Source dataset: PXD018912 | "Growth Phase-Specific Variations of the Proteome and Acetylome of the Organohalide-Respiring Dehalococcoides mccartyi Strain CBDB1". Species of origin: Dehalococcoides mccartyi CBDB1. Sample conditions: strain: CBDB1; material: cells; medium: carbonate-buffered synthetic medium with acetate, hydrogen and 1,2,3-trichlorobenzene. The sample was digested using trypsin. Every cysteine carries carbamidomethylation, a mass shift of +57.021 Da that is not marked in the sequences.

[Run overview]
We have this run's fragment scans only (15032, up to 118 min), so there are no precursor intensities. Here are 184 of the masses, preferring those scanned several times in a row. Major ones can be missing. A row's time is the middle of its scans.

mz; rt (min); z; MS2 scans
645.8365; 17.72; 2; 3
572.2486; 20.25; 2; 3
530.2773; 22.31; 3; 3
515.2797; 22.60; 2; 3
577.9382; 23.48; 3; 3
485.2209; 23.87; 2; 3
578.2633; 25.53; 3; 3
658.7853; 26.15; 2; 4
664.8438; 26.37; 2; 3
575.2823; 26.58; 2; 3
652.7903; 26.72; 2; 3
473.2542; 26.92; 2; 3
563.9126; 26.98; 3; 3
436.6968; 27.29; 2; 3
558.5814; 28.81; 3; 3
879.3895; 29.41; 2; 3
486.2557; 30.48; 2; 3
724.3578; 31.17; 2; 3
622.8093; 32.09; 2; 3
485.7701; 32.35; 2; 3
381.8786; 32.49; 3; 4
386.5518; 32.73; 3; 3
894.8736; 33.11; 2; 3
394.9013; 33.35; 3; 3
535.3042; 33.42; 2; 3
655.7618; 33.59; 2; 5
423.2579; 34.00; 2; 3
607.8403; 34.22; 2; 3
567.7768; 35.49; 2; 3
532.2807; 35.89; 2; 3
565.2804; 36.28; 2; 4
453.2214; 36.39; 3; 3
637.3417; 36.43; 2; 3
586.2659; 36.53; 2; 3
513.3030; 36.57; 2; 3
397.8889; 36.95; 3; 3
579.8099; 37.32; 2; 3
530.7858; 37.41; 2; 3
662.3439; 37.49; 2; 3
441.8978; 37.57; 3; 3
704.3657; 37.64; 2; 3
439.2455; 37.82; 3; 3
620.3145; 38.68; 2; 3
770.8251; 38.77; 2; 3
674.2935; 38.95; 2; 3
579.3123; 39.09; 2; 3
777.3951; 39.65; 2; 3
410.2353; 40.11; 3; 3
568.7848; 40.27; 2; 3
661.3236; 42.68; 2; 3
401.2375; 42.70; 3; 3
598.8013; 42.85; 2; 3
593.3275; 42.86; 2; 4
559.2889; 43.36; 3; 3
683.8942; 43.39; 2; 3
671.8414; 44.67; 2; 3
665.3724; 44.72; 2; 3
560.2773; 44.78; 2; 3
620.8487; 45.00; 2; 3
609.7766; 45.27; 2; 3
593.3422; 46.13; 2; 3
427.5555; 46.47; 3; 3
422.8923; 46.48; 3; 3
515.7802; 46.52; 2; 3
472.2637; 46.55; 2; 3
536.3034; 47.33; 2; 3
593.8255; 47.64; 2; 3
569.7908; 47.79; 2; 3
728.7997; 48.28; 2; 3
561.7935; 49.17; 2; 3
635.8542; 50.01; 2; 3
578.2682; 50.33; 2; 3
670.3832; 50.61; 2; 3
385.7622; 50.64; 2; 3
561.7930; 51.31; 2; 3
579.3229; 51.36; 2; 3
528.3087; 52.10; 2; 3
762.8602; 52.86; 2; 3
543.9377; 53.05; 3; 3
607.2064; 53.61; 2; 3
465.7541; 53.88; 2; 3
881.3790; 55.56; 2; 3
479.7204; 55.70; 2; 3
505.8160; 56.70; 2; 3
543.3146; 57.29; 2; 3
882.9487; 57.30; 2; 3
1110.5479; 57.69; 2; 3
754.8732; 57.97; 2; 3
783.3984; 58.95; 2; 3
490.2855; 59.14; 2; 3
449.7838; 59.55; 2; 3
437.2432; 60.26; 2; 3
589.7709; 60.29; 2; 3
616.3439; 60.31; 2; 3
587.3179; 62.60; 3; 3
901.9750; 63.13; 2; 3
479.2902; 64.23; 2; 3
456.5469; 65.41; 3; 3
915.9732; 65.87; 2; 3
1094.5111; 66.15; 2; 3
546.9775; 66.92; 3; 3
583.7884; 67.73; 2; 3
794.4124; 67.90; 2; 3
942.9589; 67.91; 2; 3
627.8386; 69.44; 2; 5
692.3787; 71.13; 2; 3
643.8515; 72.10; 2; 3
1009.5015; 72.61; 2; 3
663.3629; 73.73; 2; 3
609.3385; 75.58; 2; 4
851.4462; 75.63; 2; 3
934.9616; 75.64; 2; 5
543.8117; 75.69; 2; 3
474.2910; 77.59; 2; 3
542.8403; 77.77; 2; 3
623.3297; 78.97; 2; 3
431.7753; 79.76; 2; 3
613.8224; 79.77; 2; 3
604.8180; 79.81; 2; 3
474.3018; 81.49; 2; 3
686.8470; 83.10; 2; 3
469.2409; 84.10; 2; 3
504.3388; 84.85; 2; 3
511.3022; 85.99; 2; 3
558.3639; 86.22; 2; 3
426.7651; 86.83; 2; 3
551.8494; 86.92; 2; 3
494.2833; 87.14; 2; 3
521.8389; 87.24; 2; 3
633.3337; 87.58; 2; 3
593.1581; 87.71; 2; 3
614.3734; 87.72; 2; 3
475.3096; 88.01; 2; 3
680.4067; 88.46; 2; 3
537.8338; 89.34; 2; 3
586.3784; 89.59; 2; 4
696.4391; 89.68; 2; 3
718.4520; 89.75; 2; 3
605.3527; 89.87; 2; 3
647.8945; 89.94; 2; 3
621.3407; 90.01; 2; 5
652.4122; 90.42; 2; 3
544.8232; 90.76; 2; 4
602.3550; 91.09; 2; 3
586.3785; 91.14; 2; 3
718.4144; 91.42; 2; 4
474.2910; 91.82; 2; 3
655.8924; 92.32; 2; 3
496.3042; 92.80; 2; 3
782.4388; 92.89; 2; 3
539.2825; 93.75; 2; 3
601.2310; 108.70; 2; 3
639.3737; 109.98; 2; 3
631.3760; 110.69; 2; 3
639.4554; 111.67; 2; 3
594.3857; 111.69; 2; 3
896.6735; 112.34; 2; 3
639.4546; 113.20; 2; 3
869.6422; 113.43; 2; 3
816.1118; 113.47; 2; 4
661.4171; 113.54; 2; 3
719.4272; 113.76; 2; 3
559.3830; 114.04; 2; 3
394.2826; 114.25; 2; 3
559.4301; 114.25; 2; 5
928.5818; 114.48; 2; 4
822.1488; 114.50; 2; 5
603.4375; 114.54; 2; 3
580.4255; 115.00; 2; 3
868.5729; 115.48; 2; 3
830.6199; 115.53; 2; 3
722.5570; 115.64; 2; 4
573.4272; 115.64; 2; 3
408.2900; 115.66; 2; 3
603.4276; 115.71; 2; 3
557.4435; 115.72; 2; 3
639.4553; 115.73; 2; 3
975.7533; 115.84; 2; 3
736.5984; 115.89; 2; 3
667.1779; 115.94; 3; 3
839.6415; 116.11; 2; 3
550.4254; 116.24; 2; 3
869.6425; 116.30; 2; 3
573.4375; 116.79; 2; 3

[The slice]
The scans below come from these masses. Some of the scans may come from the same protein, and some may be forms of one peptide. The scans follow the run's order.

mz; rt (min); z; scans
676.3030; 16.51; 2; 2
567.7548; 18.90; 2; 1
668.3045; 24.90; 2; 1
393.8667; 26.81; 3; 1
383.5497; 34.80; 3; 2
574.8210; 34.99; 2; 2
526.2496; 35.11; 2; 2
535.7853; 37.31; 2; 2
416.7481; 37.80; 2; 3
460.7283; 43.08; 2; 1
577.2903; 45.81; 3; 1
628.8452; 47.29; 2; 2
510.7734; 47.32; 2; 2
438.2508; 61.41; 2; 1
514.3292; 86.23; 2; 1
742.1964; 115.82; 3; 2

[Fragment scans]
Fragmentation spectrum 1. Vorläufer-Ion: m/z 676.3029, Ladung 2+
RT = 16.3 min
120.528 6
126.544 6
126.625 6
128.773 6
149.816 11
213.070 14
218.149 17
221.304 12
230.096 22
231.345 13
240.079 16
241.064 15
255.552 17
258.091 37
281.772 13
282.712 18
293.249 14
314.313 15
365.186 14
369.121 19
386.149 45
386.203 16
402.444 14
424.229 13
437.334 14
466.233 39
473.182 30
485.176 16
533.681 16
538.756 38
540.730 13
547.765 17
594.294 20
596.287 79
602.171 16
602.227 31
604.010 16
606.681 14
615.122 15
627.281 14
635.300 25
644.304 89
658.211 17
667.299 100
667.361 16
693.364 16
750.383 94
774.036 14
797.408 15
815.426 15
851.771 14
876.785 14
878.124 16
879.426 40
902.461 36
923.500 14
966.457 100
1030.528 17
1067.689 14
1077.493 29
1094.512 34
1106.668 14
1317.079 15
Peptide call: CPQSEGVQTM[Oxidation]AK
Confidence: 0.99
Alternative assignments: -
Protein: Periplasmic [Fe] hydrogenase large subunit (C1G86_0658, A0A142V9E4)
Explained peaks: 218.15: y2 +AK | 365.19: y3 +M[Oxidation] | 466.23: y4 +T | 594.29: y5 +Q | 693.36: y6 +V | 750.38: y7 +G | 879.43: y8 +E | 966.46: y9 +S | 1094.51: y10 +Q | 547.77: y10++ | 596.29: y11++ +P | 258.09: b2 +CP | 386.15: b3 +Q | 473.18: b4 +S | 602.23: b5 +E | 815.43: y8-CH4SO | 902.46: y9-CH4SO | 1077.49: y10-NH3 | 538.76: y10-H2O++ | 240.08: b2-H2O | 369.12: b3-NH3 | 230.10: a2 | 644.30: precursor-CH4SO++ | 667.30: precursor-H2O++ | 386.20: int(GVQT)

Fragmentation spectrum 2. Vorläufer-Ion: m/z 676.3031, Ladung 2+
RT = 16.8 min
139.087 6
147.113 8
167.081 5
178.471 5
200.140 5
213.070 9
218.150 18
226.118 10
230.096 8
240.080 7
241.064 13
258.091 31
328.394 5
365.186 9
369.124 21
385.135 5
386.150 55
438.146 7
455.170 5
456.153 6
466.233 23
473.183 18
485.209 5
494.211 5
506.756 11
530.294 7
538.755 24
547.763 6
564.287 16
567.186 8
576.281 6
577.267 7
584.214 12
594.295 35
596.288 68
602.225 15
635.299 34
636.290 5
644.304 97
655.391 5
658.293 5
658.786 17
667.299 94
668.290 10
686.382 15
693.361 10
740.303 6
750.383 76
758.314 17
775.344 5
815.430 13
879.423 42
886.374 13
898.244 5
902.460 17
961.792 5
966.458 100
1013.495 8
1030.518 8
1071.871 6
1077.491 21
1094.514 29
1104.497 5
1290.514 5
Same precursor as scan 1. Shared peaks include that scan's y5, y6, y7, y8, y9, y10, y10++ and y11++.
Peptide call: CPQSEGVQTM[Oxidation]AK
Confidence: 0.99
Alternative assignments: -
Protein: Periplasmic [Fe] hydrogenase large subunit (C1G86_0658, A0A142V9E4)
Explained peaks: 147.11: y1 +K | 218.15: y2 +A | 365.19: y3 +M[Oxidation] | 466.23: y4 +T | 594.30: y5 +Q | 693.36: y6 +V | 750.38: y7 +G | 879.42: y8 +E | 966.46: y9 +S | 1094.51: y10 +Q | 547.76: y10++ | 596.29: y11++ +P | 258.09: b2 +CP | 386.15: b3 +Q | 473.18: b4 +S | 602.23: b5 +E | 758.31: b7 +GV | 886.37: b8 +Q | 200.14: y2-H2O | 530.29: y5-CH4SO | 576.28: y5-H2O | 577.27: y5-NH3 | 686.38: y7-CH4SO | 815.43: y8-CH4SO | 902.46: y9-CH4SO | 1030.52: y10-CH4SO | 1077.49: y10-NH3 | 538.76: y10-H2O++ | 564.29: y11-CH4SO++ | 240.08: b2-H2O | 369.12: b3-NH3 | 455.17: b4-H2O | 456.15: b4-NH3 | 584.21: b5-H2O | 740.30: b7-H2O | 230.10: a2 | 644.30: precursor-CH4SO++ | 667.30: precursor-H2O++ | 226.12: int(PQ)

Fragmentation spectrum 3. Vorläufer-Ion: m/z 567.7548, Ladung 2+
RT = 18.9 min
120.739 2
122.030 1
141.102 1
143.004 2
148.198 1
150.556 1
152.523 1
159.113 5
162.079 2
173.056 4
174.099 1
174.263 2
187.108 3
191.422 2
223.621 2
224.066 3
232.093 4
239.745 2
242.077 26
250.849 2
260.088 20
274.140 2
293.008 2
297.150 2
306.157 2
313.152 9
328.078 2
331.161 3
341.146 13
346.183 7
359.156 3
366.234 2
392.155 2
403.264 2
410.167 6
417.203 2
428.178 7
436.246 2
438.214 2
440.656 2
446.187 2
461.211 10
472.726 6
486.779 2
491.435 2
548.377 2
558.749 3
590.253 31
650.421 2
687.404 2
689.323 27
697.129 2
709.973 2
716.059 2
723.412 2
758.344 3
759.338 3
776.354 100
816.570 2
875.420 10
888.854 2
Peptide call: DGSVSVEDNGR
Confidence: 0.99
Alternative assignments: -
Protein: DNA gyrase subunit B (gyrB, A0A916KK81)
Explained peaks: 346.18: y3 +NGR | 461.21: y4 +D | 590.25: y5 +E | 689.32: y6 +V | 776.35: y7 +S | 875.42: y8 +V | 438.21: y8++ | 173.06: b2 +DG | 260.09: b3 +S | 359.16: b4 +V | 446.19: b5 +S | 758.34: y7-H2O | 472.73: y9-H2O++ | 242.08: b3-H2O | 341.15: b4-H2O | 428.18: b5-H2O | 232.09: a3 | 331.16: a4 | 558.75: precursor-H2O++ | 159.11: int(SV-CO) | 187.11: int(SV) | 274.14: int(SVS)

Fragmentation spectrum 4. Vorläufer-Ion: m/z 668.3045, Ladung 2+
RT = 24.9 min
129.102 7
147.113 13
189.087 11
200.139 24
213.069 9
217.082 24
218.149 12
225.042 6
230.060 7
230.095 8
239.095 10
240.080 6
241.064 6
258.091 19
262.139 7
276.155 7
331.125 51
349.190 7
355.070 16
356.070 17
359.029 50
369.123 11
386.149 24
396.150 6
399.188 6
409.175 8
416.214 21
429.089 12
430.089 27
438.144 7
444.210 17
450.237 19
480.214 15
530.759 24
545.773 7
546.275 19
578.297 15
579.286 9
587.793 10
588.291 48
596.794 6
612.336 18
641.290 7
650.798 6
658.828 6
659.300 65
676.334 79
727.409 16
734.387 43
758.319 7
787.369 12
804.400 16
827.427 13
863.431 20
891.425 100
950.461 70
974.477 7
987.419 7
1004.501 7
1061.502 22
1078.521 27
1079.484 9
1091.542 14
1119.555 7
Relative to scan 1, the neutral mass is about 16.00 Da lighter. Shared peaks include that scan's b2, b3 and y2. Moved by the same mass: scan 1's y3 to 349.19, y4 to 450.24, y5 to 578.30, y7 to 734.39, y8 to 863.43.
Peptide call: CPQSEGVQTMAK
Confidence: 0.99
Alternative assignments: -
Protein: Periplasmic [Fe] hydrogenase large subunit (C1G86_0658, A0A142V9E4)
Explained peaks: 147.11: y1 +K | 218.15: y2 +A | 349.19: y3 +M | 450.24: y4 +T | 578.30: y5 +Q | 734.39: y7 +GV | 863.43: y8 +E | 950.46: y9 +S | 1078.52: y10 +Q | 588.29: y11++ +P | 258.09: b2 +CP | 386.15: b3 +Q | 758.32: b7 | 987.42: b9 +QT | 129.10: y1-H2O | 200.14: y2-H2O | 1061.50: y10-NH3 | 530.76: y10-H2O++ | 579.29: y11-H2O++ | 240.08: b2-H2O | 369.12: b3-NH3 | 230.10: a2 | 659.30: precursor-H2O++
Likely interfering peptide: SENISQPVAM[Oxidation]DK (2+), giving 217.08: b2 | 262.14: y2 | 331.13: b3 | 409.18: y3 | 444.21: b4 | 480.21: y4 | 676.33: y6 | 891.43: y8

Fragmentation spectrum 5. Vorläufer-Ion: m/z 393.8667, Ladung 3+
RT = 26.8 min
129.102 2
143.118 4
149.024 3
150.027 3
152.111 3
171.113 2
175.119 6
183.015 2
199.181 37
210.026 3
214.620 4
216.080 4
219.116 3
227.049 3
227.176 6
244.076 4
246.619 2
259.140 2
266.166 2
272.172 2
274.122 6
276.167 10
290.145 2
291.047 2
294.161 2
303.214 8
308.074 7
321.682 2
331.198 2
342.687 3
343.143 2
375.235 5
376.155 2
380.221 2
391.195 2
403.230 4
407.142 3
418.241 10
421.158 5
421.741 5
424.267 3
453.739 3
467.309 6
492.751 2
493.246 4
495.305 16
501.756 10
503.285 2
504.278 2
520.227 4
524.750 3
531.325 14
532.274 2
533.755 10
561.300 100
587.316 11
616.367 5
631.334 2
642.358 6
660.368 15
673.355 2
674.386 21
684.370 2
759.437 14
Peptide call: LCM[Oxidation]VEIDRK
Confidence: 0.99
Alternative assignments: -
Protein: Periplasmic [Fe] hydrogenase large subunit (C1G86_0658, A0A142V9E4)
Explained peaks: 303.21: y2 +RK | 152.11: y2++ | 418.24: y3 +D | 531.33: y4 +I | 266.17: y4++ | 660.37: y5 +E | 759.44: y6 +V | 380.22: y6++ | 453.74: y7++ +M[Oxidation] | 533.76: y8++ +C | 274.12: b2 +LC | 421.16: b3 +M[Oxidation] | 520.23: b4 +V | 129.10: y1-H2O | 642.36: y5-H2O | 321.68: y5-H2O++ | 421.74: y7-CH4SO++ | 501.76: y8-CH4SO++ | 524.75: y8-H2O++ | 376.16: int(M[Oxidation]VE) | 407.14: int(CM[Oxidation]V)

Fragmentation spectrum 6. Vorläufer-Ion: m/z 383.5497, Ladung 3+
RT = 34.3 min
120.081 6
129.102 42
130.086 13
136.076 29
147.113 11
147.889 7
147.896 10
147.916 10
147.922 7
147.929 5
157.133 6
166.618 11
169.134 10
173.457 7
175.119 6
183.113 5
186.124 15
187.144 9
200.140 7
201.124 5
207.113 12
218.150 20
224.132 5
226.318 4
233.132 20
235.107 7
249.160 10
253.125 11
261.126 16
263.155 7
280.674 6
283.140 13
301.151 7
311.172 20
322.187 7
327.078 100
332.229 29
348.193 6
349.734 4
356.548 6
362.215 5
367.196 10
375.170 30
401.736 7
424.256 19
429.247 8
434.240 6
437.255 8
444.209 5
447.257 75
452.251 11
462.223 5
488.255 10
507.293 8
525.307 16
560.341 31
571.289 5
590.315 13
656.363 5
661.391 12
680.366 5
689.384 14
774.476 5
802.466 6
Peptide call: M[Oxidation]INLTIDGKK
Confidence: 0.99
Alternative assignments: -
Protein: Periplasmic [Fe] hydrogenase large subunit (C1G86_0658, A0A142V9E4)
Explained peaks: 147.11: y1 +K | 332.23: y3 +GK | 166.62: y3++ | 447.26: y4 +D | 224.13: y4++ | 560.34: y5 +I | 280.67: y5++ | 661.39: y6 +T | 774.48: y7 +L | 261.13: b2 +M[Oxidation]I | 375.17: b3 +N | 488.26: b4 +L | 129.10: y1-H2O | 130.09: y1-NH3 | 429.25: y4-H2O | 311.17: b3-CH4SO | 424.26: b4-CH4SO | 525.31: b5-CH4SO | 571.29: b5-H2O | 233.13: a2 | 362.22: precursor-CH4SO+++ | 301.15: int(DGK)

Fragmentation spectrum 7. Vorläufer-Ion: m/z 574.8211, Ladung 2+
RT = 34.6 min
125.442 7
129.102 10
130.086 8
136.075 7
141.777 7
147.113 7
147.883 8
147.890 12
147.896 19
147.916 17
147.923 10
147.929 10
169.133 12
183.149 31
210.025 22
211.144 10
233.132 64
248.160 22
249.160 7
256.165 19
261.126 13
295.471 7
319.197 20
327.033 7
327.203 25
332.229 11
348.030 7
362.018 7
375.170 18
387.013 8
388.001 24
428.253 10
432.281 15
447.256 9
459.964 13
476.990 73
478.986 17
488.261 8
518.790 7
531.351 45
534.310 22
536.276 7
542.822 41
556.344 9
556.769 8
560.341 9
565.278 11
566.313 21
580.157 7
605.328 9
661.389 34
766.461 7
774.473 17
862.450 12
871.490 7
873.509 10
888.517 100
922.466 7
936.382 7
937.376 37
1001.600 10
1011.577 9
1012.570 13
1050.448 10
The same neutral mass as scan 6, at another charge and at about the same time. Recurring here: scan 6's b2, b3, y1, y3, y4, y5, y6 and y7.
Peptide call: M[Oxidation]INLTIDGKK
Confidence: 0.99
Alternative assignments: -
Protein: Periplasmic [Fe] hydrogenase large subunit (C1G86_0658, A0A142V9E4)
Explained peaks: 147.11: y1 +K | 332.23: y3 +GK | 447.26: y4 +D | 560.34: y5 +I | 661.39: y6 +T | 774.47: y7 +L | 888.52: y8 +N | 1001.60: y9 +I | 261.13: b2 +M[Oxidation]I | 375.17: b3 +N | 129.10: y1-H2O | 130.09: y1-NH3 | 871.49: y8-NH3 | 233.13: a2 | 542.82: precursor-CH4SO++ | 566.31: precursor-NH3++

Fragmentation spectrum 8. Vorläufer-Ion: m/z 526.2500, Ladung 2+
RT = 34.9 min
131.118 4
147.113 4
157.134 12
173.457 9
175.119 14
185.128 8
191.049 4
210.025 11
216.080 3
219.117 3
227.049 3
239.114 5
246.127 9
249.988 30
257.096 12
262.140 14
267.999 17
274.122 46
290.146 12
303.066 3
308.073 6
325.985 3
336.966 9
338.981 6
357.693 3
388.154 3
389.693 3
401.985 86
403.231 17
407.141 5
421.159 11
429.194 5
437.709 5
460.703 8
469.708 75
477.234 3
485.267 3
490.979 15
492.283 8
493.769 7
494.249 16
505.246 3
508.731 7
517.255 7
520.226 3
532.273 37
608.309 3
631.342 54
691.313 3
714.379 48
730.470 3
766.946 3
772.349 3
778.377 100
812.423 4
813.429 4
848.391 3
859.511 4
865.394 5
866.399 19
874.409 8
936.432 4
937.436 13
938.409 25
Compared with scan 5, the neutral mass is about 128.09 Da lighter. The peaks in common include that scan's b2, b3 and b4. Shifted by that mass: scan 5's y2 to 175.12 (y1 here), y3 to 290.15 (y2 here), y4 to 403.23 (y3 here), y5 to 532.27 (y4 here), y6 to 631.34 (y5 here).
Peptide call: LCM[Oxidation]VEIDR
Confidence: 0.99
Alternative assignments: -
Protein: Periplasmic [Fe] hydrogenase large subunit (C1G86_0658, A0A142V9E4)
Explained peaks: 175.12: y1 +R | 290.15: y2 +D | 403.23: y3 +I | 532.27: y4 +E | 631.34: y5 +V | 778.38: y6 +M[Oxidation] | 389.69: y6++ | 938.41: y7 +C | 469.71: y7++ | 274.12: b2 +LC | 421.16: b3 +M[Oxidation] | 520.23: b4 +V | 714.38: y6-CH4SO | 357.69: y6-CH4SO++ | 874.41: y7-CH4SO | 437.71: y7-CH4SO++ | 460.70: y7-H2O++ | 246.13: a2 | 494.25: precursor-CH4SO++ | 308.07: int(CM[Oxidation]) | 407.14: int(CM[Oxidation]V)

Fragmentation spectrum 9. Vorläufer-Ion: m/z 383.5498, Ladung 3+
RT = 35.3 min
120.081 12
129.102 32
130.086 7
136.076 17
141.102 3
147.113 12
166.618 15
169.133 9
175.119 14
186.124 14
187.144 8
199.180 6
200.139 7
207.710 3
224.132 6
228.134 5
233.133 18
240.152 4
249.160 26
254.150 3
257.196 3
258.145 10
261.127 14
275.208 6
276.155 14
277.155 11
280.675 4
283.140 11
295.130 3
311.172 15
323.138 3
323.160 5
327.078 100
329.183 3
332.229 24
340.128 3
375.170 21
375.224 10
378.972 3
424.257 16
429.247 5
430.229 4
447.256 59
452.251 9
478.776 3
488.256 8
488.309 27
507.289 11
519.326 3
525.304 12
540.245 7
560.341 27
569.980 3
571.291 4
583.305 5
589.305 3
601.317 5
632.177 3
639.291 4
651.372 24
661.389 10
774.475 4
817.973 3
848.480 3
Same neutral mass as scan 7, at another charge. Shared peaks include scan 7's b2, b3, y1, y3, y4, y5, y6 and y7.
Peptide call: M[Oxidation]INLTIDGKK
Confidence: 0.99
Alternative assignments: -
Protein: Periplasmic [Fe] hydrogenase large subunit (C1G86_0658, A0A142V9E4)
Explained peaks: 147.11: y1 +K | 275.21: y2 +K | 332.23: y3 +G | 166.62: y3++ | 447.26: y4 +D | 224.13: y4++ | 560.34: y5 +I | 280.68: y5++ | 661.39: y6 +T | 774.48: y7 +L | 261.13: b2 +M[Oxidation]I | 375.17: b3 +N | 488.26: b4 +L | 589.31: b5 +T | 129.10: y1-H2O | 130.09: y1-NH3 | 257.20: y2-H2O | 429.25: y4-H2O | 430.23: y4-NH3 | 311.17: b3-CH4SO | 424.26: b4-CH4SO | 525.30: b5-CH4SO | 571.29: b5-H2O | 233.13: a2 | 329.18: int(NLT)

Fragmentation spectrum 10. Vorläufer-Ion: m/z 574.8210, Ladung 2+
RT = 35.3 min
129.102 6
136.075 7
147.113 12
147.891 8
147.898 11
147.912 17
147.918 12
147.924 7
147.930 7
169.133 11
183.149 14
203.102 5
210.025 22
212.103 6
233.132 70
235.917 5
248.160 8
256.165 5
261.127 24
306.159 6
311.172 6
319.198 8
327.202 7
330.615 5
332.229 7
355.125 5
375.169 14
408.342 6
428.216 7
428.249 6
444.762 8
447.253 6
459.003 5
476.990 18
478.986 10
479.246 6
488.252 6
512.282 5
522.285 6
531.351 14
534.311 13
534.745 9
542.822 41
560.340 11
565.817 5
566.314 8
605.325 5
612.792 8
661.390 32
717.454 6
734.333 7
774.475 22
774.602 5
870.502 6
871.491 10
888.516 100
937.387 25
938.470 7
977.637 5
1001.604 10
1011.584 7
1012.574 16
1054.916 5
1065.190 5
The same neutral mass as scan 9, at another charge and at about the same time. The peaks in common include that scan's b3, b4, y1, y3, y4, y5, y6 and y7.
Peptide call: M[Oxidation]INLTIDGKK
Confidence: 0.99
Alternative assignments: -
Protein: Periplasmic [Fe] hydrogenase large subunit (C1G86_0658, A0A142V9E4)
Explained peaks: 147.11: y1 +K | 332.23: y3 +GK | 447.25: y4 +D | 560.34: y5 +I | 661.39: y6 +T | 774.48: y7 +L | 888.52: y8 +N | 444.76: y8++ | 1001.60: y9 +I | 261.13: b2 +M[Oxidation]I | 375.17: b3 +N | 488.25: b4 +L | 129.10: y1-H2O | 870.50: y8-H2O | 871.49: y8-NH3 | 311.17: b3-CH4SO | 233.13: a2 | 542.82: precursor-CH4SO++ | 565.82: precursor-H2O++ | 566.31: precursor-NH3++

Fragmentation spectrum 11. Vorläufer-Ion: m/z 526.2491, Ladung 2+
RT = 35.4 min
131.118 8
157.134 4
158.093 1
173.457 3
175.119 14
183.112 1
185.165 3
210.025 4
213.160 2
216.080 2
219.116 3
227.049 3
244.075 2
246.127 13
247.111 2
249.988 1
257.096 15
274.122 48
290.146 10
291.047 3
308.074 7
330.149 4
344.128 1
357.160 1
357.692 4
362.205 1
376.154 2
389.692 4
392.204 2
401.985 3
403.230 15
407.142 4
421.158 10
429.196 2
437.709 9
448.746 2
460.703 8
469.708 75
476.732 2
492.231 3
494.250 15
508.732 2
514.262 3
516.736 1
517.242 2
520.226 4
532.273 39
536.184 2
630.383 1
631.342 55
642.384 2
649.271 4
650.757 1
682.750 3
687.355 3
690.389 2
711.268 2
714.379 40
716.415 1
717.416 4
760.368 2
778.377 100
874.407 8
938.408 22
Same precursor as scan 8. Recurring here: that scan's y2, y3, y4, y5, y6, y6++, y7 and y7++.
Peptide call: LCM[Oxidation]VEIDR
Confidence: 0.99
Alternative assignments: -
Protein: Periplasmic [Fe] hydrogenase large subunit (C1G86_0658, A0A142V9E4)
Explained peaks: 175.12: y1 +R | 290.15: y2 +D | 403.23: y3 +I | 532.27: y4 +E | 631.34: y5 +V | 778.38: y6 +M[Oxidation] | 389.69: y6++ | 938.41: y7 +C | 469.71: y7++ | 274.12: b2 +LC | 421.16: b3 +M[Oxidation] | 520.23: b4 +V | 649.27: b5 +E | 158.09: y1-NH3 | 514.26: y4-H2O | 714.38: y6-CH4SO | 760.37: y6-H2O | 357.69: y6-CH4SO++ | 874.41: y7-CH4SO | 437.71: y7-CH4SO++ | 460.70: y7-H2O++ | 357.16: b3-CH4SO | 246.13: a2 | 492.23: a4 | 494.25: precursor-CH4SO++ | 517.24: precursor-H2O++ | 219.12: int(M[Oxidation]V-CO) | 247.11: int(M[Oxidation]V) | 308.07: int(CM[Oxidation]) | 376.15: int(M[Oxidation]VE) | 407.14: int(CM[Oxidation]V) | 536.18: int(CM[Oxidation]VE)

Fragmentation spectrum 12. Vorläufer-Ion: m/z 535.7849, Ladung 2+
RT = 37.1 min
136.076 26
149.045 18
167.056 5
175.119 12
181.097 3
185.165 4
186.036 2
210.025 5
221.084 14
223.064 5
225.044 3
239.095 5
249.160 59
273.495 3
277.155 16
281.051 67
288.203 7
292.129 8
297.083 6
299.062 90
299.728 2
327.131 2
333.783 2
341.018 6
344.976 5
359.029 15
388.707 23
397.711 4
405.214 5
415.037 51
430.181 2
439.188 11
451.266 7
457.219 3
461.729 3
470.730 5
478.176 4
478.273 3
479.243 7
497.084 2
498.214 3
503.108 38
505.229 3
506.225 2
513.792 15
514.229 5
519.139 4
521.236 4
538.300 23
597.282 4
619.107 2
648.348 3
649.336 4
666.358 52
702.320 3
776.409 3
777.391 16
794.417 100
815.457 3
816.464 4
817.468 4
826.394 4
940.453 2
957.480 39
Peptide call: IYQQSYLR
Confidence: 0.99
Alternative assignments: -
Protein: DNA gyrase subunit B (gyrB, A0A916KK81)
Explained peaks: 175.12: y1 +R | 288.20: y2 +L | 451.27: y3 +Y | 538.30: y4 +S | 666.36: y5 +Q | 794.42: y6 +Q | 397.71: y6++ | 957.48: y7 +Y | 479.24: y7++ | 277.16: b2 +IY | 405.21: b3 +Q | 648.35: y5-H2O | 649.34: y5-NH3 | 776.41: y6-H2O | 777.39: y6-NH3 | 388.71: y6-H2O++ | 940.45: y7-NH3 | 470.73: y7-NH3++ | 249.16: a2 | 292.13: int(YQ) | 136.08: imm Y

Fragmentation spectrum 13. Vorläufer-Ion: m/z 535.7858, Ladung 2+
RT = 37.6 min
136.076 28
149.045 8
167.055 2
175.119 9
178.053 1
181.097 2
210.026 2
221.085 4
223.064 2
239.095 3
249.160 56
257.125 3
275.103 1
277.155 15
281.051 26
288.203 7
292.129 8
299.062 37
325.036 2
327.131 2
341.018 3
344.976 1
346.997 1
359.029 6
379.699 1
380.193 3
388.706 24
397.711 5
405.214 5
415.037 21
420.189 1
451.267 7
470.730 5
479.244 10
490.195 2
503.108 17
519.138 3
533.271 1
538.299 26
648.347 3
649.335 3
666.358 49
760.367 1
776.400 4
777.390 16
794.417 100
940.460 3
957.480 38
Same precursor as scan 12. Shared peaks include scan 12's y2, y3, y4, y5, y6, y6++, y7 and y7++.
Peptide call: IYQQSYLR
Confidence: 0.99
Alternative assignments: -
Protein: DNA gyrase subunit B (gyrB, A0A916KK81)
Explained peaks: 175.12: y1 +R | 288.20: y2 +L | 451.27: y3 +Y | 538.30: y4 +S | 666.36: y5 +Q | 794.42: y6 +Q | 397.71: y6++ | 957.48: y7 +Y | 479.24: y7++ | 277.16: b2 +IY | 405.21: b3 +Q | 533.27: b4 +Q | 648.35: y5-H2O | 649.34: y5-NH3 | 776.40: y6-H2O | 777.39: y6-NH3 | 388.71: y6-H2O++ | 940.46: y7-NH3 | 470.73: y7-NH3++ | 249.16: a2 | 257.13: int(QQ) | 292.13: int(YQ) | 420.19: int(YQQ) | 136.08: imm Y

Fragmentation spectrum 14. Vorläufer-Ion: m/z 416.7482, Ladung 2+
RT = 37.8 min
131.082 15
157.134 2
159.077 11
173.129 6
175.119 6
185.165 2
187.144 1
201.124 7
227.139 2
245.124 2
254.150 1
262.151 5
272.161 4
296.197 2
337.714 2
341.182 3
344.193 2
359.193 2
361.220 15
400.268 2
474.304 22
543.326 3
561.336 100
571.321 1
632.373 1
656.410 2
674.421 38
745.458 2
Peptide call: SAISLVSR
Confidence: 0.99
Alternative assignments: -
Protein: Periplasmic [Fe] hydrogenase large subunit (C1G86_0658, A0A142V9E4)
Explained peaks: 175.12: y1 +R | 262.15: y2 +S | 361.22: y3 +V | 474.30: y4 +L | 561.34: y5 +S | 674.42: y6 +I | 337.71: y6++ | 745.46: y7 +A | 159.08: b2 +SA | 272.16: b3 +I | 359.19: b4 +S | 245.12: y2-NH3 | 344.19: y3-NH3 | 543.33: y5-H2O | 656.41: y6-H2O | 254.15: b3-H2O | 341.18: b4-H2O | 131.08: a2 | 173.13: int(IS-CO) | 201.12: int(IS)

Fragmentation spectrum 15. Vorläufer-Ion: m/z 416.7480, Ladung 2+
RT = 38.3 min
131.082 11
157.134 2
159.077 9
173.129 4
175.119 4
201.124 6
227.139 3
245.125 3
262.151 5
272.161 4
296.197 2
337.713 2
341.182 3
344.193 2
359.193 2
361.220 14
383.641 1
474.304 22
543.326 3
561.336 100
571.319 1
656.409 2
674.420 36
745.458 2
The same precursor as scan 14. Recurring here: scan 14's y1, y2, y3, y4, y5, y6, y6++ and y7.
Peptide call: SAISLVSR
Confidence: 0.99
Alternative assignments: -
Protein: Periplasmic [Fe] hydrogenase large subunit (C1G86_0658, A0A142V9E4)
Explained peaks: 175.12: y1 +R | 262.15: y2 +S | 361.22: y3 +V | 474.30: y4 +L | 561.34: y5 +S | 674.42: y6 +I | 337.71: y6++ | 745.46: y7 +A | 159.08: b2 +SA | 272.16: b3 +I | 359.19: b4 +S | 245.13: y2-NH3 | 344.19: y3-NH3 | 543.33: y5-H2O | 656.41: y6-H2O | 341.18: b4-H2O | 131.08: a2 | 173.13: int(IS-CO) | 201.12: int(IS)

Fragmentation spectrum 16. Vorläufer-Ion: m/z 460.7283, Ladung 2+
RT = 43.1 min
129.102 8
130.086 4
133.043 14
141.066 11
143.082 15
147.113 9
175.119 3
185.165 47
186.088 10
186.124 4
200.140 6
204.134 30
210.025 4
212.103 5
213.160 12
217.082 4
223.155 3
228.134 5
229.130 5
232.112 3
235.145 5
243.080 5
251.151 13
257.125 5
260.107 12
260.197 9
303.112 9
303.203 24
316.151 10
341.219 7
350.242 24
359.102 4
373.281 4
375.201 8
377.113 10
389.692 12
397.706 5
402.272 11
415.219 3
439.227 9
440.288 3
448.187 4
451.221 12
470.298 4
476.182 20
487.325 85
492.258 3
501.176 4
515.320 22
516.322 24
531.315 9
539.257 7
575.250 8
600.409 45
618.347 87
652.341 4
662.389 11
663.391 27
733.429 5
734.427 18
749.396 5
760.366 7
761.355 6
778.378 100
Peptide call: [Carbamyl]-VCSEVVGK
Confidence: 0.85
Alternative assignments: -
Protein: Periplasmic [Fe] hydrogenase large subunit (C1G86_0658, A0A142V9E4)
Explained peaks: 147.11: y1 +K | 204.13: y2 +G | 303.20: y3 +V | 402.27: y4 +V | 531.32: y5 +E | 618.35: y6 +S | 778.38: y7 +C | 389.69: y7++ | 143.08: b1 +[Carbamyl]-V | 303.11: b2 +C | 129.10: y1-H2O | 130.09: y1-NH3 | 186.12: y2-H2O | 760.37: y7-H2O | 761.36: y7-NH3 | 501.18: b4-H2O | 316.15: int(SEV) | 359.10: int(CSE-H2O) | 377.11: int(CSE) | 415.22: int(SEVV) | 476.18: int(CSEV) | 133.04: imm C(cam)

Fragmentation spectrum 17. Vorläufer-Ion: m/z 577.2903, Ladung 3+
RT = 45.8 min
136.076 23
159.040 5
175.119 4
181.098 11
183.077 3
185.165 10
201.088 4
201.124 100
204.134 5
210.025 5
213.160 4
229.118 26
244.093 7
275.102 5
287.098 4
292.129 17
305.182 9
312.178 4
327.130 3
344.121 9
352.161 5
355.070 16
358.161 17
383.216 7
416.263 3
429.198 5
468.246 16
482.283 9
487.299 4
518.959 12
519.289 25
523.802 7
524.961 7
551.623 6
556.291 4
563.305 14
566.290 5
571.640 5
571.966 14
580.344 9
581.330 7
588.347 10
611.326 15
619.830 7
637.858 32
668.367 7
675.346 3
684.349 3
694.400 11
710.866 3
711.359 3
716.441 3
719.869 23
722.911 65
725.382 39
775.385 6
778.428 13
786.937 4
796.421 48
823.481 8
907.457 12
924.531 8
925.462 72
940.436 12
Peptide call: YQAEEGQTVLEVAHR
Confidence: 0.99
Alternative assignments: -
Protein: Periplasmic [Fe] hydrogenase large subunit (C1G86_0658, A0A142V9E4)
Explained peaks: 175.12: y1 +R | 312.18: y2 +H | 383.22: y3 +A | 482.28: y4 +V | 611.33: y5 +E | 823.48: y7 +VL | 924.53: y8 +T | 619.83: y11++ +EGQ | 684.35: y12++ +E | 719.87: y13++ +A | 292.13: b2 +YQ | 675.35: y12-H2O++ | 710.87: y13-H2O++ | 711.36: y13-NH3++ | 775.39: y14-NH3++ | 275.10: b2-NH3 | 136.08: imm Y

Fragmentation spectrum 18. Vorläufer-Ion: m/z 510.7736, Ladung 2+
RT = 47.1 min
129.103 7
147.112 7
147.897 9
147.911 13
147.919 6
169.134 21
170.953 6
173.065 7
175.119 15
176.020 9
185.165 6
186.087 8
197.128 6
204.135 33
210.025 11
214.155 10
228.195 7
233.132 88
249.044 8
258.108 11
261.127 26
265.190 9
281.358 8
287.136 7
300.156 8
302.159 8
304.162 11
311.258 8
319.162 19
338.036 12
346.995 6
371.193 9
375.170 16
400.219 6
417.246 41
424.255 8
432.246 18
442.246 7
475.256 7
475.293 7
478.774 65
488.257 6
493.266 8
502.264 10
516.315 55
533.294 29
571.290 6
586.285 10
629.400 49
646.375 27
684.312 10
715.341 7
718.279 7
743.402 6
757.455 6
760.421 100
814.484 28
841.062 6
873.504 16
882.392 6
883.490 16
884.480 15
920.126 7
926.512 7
Against scan 6, the neutral mass is about 128.09 Da lighter. Shared peaks include that scan's b2, b3, b4 and y1. Shifted by that mass: scan 6's y3 to 204.14 (y2 here), y4 to 319.16 (y3 here), y5 to 432.25 (y4 here), y6 to 533.29 (y5 here), y7 to 646.38 (y6 here).
Peptide call: M[Oxidation]INLTIDGK
Confidence: 0.99
Alternative assignments: -
Protein: Periplasmic [Fe] hydrogenase large subunit (C1G86_0658, A0A142V9E4)
Explained peaks: 147.11: y1 +K | 204.14: y2 +G | 319.16: y3 +D | 432.25: y4 +I | 533.29: y5 +T | 646.38: y6 +L | 760.42: y7 +N | 873.50: y8 +I | 261.13: b2 +M[Oxidation]I | 375.17: b3 +N | 488.26: b4 +L | 129.10: y1-H2O | 197.13: b2-CH4SO | 424.26: b4-CH4SO | 571.29: b5-H2O | 233.13: a2 | 478.77: precursor-CH4SO++ | 502.26: precursor-NH3++
Likely interfering peptide: IGEASQQGQLVIER (3+), giving 175.12: y1 | 300.16: b3 | 304.16: y2 | 371.19: b4 | 417.25: y3 | 516.32: y4 | 586.29: b6 | 629.40: y5 | 757.46: y6 | 814.48: y7

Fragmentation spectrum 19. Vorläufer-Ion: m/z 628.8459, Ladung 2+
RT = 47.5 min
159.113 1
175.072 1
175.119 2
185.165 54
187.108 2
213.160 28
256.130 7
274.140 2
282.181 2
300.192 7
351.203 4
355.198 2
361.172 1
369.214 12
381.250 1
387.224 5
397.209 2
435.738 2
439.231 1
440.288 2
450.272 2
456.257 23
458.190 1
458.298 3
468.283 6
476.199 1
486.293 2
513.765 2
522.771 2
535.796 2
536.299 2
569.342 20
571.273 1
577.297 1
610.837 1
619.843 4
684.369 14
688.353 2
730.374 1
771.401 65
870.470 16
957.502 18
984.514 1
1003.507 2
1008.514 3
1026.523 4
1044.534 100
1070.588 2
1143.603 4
Peptide call: ILNVEKASPDK[Carbamyl]
Confidence: 0.25
Alternative assignments: -
Protein: DNA gyrase subunit B (gyrB, A0A916KK81), if the peptide is right
Explained peaks: 688.35: y6 | 1143.60: y10 | 440.29: b4 | 619.84: precursor-H2O++

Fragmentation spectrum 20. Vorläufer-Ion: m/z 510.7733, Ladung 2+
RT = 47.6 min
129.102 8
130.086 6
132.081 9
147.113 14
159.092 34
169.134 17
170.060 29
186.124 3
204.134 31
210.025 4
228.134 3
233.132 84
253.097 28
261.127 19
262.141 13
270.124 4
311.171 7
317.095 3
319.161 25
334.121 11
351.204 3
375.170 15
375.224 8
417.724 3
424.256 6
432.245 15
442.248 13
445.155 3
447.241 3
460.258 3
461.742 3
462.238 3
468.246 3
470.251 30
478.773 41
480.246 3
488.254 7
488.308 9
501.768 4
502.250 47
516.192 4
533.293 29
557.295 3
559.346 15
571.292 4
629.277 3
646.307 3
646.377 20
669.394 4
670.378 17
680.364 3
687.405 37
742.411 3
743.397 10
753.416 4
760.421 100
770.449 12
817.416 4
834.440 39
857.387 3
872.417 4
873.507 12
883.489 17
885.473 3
The same precursor as scan 18. The peaks in common include scan 18's y1, y2, y3, y4, y5, y6, y7 and y8.
Peptide call: M[Oxidation]INLTIDGK
Confidence: 0.99
Alternative assignments: -
Protein: Periplasmic [Fe] hydrogenase large subunit (C1G86_0658, A0A142V9E4)
Explained peaks: 147.11: y1 +K | 204.13: y2 +G | 319.16: y3 +D | 432.25: y4 +I | 533.29: y5 +T | 646.38: y6 +L | 760.42: y7 +N | 873.51: y8 +I | 261.13: b2 +M[Oxidation]I | 375.17: b3 +N | 488.25: b4 +L | 817.42: b7 +TID | 129.10: y1-H2O | 130.09: y1-NH3 | 186.12: y2-H2O | 742.41: y7-H2O | 743.40: y7-NH3 | 311.17: b3-CH4SO | 424.26: b4-CH4SO | 571.29: b5-H2O | 753.42: b7-CH4SO | 233.13: a2 | 460.26: a4 | 478.77: precursor-CH4SO++ | 501.77: precursor-H2O++ | 228.13: int(IN)
Likely interfering peptide: WM[Oxidation]QALLDK (2+), giving 262.14: y2 | 334.12: b2 | 375.22: y3 | 488.31: y4 | 559.35: y5 | 646.31: b5 | 687.41: y6 | 834.44: y7

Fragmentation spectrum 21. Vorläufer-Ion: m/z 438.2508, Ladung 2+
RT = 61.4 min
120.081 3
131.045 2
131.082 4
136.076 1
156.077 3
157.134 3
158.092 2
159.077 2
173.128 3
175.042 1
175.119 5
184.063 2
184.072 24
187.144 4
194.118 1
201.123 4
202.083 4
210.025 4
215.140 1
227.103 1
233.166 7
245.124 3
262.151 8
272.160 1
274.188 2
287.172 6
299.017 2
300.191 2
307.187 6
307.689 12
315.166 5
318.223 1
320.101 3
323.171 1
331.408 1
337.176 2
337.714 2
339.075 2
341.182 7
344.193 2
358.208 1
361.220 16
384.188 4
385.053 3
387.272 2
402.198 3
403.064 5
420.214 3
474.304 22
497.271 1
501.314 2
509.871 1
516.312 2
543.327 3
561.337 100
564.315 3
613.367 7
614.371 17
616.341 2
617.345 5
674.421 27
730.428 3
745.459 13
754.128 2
Relative to scan 14, this peptide measures about 43.01 Da heavier. The peaks in common include scan 14's y1, y2, y3, y4, y5, y6, y6++ and y7. Shifted by that mass: scan 14's b2 to 202.08, b3 to 315.17, b4 to 402.20.
Peptide call: [Carbamyl]-SAISLVSR
Confidence: 0.90
Alternative assignments: -
Protein: Periplasmic [Fe] hydrogenase large subunit (C1G86_0658, A0A142V9E4)
Explained peaks: 175.12: y1 +R | 262.15: y2 +S | 361.22: y3 +V | 474.30: y4 +L | 561.34: y5 +S | 674.42: y6 +I | 337.71: y6++ | 745.46: y7 +A | 131.05: b1 +[Carbamyl]-S | 202.08: b2 +A | 315.17: b3 +I | 402.20: b4 +S | 158.09: y1-NH3 | 245.12: y2-NH3 | 344.19: y3-NH3 | 543.33: y5-H2O | 184.07: b2-H2O | 384.19: b4-H2O | 497.27: b5-H2O | 287.17: a3 | 173.13: int(IS-CO) | 201.12: int(IS) | 272.16: int(AIS) | 300.19: int(SLV)

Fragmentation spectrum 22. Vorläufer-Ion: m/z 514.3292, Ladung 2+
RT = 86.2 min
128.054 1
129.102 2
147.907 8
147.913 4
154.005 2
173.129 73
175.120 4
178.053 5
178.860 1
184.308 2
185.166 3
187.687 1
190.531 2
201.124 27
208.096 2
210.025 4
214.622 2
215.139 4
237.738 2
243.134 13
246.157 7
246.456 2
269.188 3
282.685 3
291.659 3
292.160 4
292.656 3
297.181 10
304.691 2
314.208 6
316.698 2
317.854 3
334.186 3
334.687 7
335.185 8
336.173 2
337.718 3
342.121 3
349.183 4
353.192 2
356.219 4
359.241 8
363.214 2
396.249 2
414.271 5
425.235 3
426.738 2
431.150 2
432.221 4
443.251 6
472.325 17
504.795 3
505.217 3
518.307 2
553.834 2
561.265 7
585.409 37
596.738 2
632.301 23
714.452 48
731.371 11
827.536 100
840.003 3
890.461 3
Peptide call: TVIELLLAR
Confidence: 0.99
Alternative assignments: -
Protein: Periplasmic [Fe] hydrogenase large subunit (C1G86_0658, A0A142V9E4)
Explained peaks: 175.12: y1 +R | 246.16: y2 +A | 359.24: y3 +L | 472.33: y4 +L | 585.41: y5 +L | 714.45: y6 +E | 827.54: y7 +I | 414.27: y7++ | 201.12: b2 +TV | 314.21: b3 +I | 443.25: b4 +E | 173.13: a2 | 215.14: int(IE-CO) | 243.13: int(IE) | 356.22: int(IEL)

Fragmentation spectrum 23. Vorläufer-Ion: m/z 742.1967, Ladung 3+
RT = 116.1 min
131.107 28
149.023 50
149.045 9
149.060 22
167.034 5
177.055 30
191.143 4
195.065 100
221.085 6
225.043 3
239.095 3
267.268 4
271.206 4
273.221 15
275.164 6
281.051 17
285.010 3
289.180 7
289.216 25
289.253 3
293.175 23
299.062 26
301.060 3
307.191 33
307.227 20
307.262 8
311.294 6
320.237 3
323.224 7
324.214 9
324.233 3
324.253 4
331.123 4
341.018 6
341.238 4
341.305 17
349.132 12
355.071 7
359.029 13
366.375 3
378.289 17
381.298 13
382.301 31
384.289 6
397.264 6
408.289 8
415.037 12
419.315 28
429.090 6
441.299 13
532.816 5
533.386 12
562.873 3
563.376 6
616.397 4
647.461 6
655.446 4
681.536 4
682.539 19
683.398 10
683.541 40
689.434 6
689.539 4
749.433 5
Peptide call: no peptide assigned

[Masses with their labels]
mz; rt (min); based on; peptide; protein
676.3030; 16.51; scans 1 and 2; CPQSEGVQTM[Oxidation]AK; Periplasmic [Fe] hydrogenase large subunit (A0A142V9E4)
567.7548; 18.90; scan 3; DGSVSVEDNGR; gyrB
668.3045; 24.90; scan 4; CPQSEGVQTMAK; Periplasmic [Fe] hydrogenase large subunit (A0A142V9E4)
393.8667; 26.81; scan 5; LCM[Oxidation]VEIDRK; Periplasmic [Fe] hydrogenase large subunit (A0A142V9E4)
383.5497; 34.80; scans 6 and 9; M[Oxidation]INLTIDGKK; Periplasmic [Fe] hydrogenase large subunit (A0A142V9E4)
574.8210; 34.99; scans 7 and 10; M[Oxidation]INLTIDGKK; Periplasmic [Fe] hydrogenase large subunit (A0A142V9E4)
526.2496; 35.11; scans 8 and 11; LCM[Oxidation]VEIDR; Periplasmic [Fe] hydrogenase large subunit (A0A142V9E4)
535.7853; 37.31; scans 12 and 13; IYQQSYLR; gyrB
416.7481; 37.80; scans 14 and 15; SAISLVSR; Periplasmic [Fe] hydrogenase large subunit (A0A142V9E4)
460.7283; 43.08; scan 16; [Carbamyl]-VCSEVVGK; Periplasmic [Fe] hydrogenase large subunit (A0A142V9E4)
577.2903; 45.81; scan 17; YQAEEGQTVLEVAHR; Periplasmic [Fe] hydrogenase large subunit (A0A142V9E4)
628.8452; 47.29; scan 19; ILNVEKASPDK[Carbamyl] (only a guess); gyrB, if the peptide is right
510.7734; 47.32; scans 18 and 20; M[Oxidation]INLTIDGK; Periplasmic [Fe] hydrogenase large subunit (A0A142V9E4)
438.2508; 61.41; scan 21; [Carbamyl]-SAISLVSR; Periplasmic [Fe] hydrogenase large subunit (A0A142V9E4)
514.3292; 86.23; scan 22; TVIELLLAR; Periplasmic [Fe] hydrogenase large subunit (A0A142V9E4)
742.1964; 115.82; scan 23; unassigned; -

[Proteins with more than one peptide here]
- Scans 1, 2, 4, 5, 6, 7, 8, 9, 10, 11, 14, 15, 16, 17, 18, 20, 21 and 22: 9 peptides of Periplasmic [Fe] hydrogenase large subunit (C1G86_0658, A0A142V9E4). These scans cover residues 1-25, 47-55, 87-107 and 134-149 of its 240 residues.
- Scans 3, 12 and 13: 2 peptides of DNA gyrase subunit B (gyrB, A0A916KK81). These scans cover residues 76-86 and 150-157 of its 642 residues. Scan 19 may belong here too.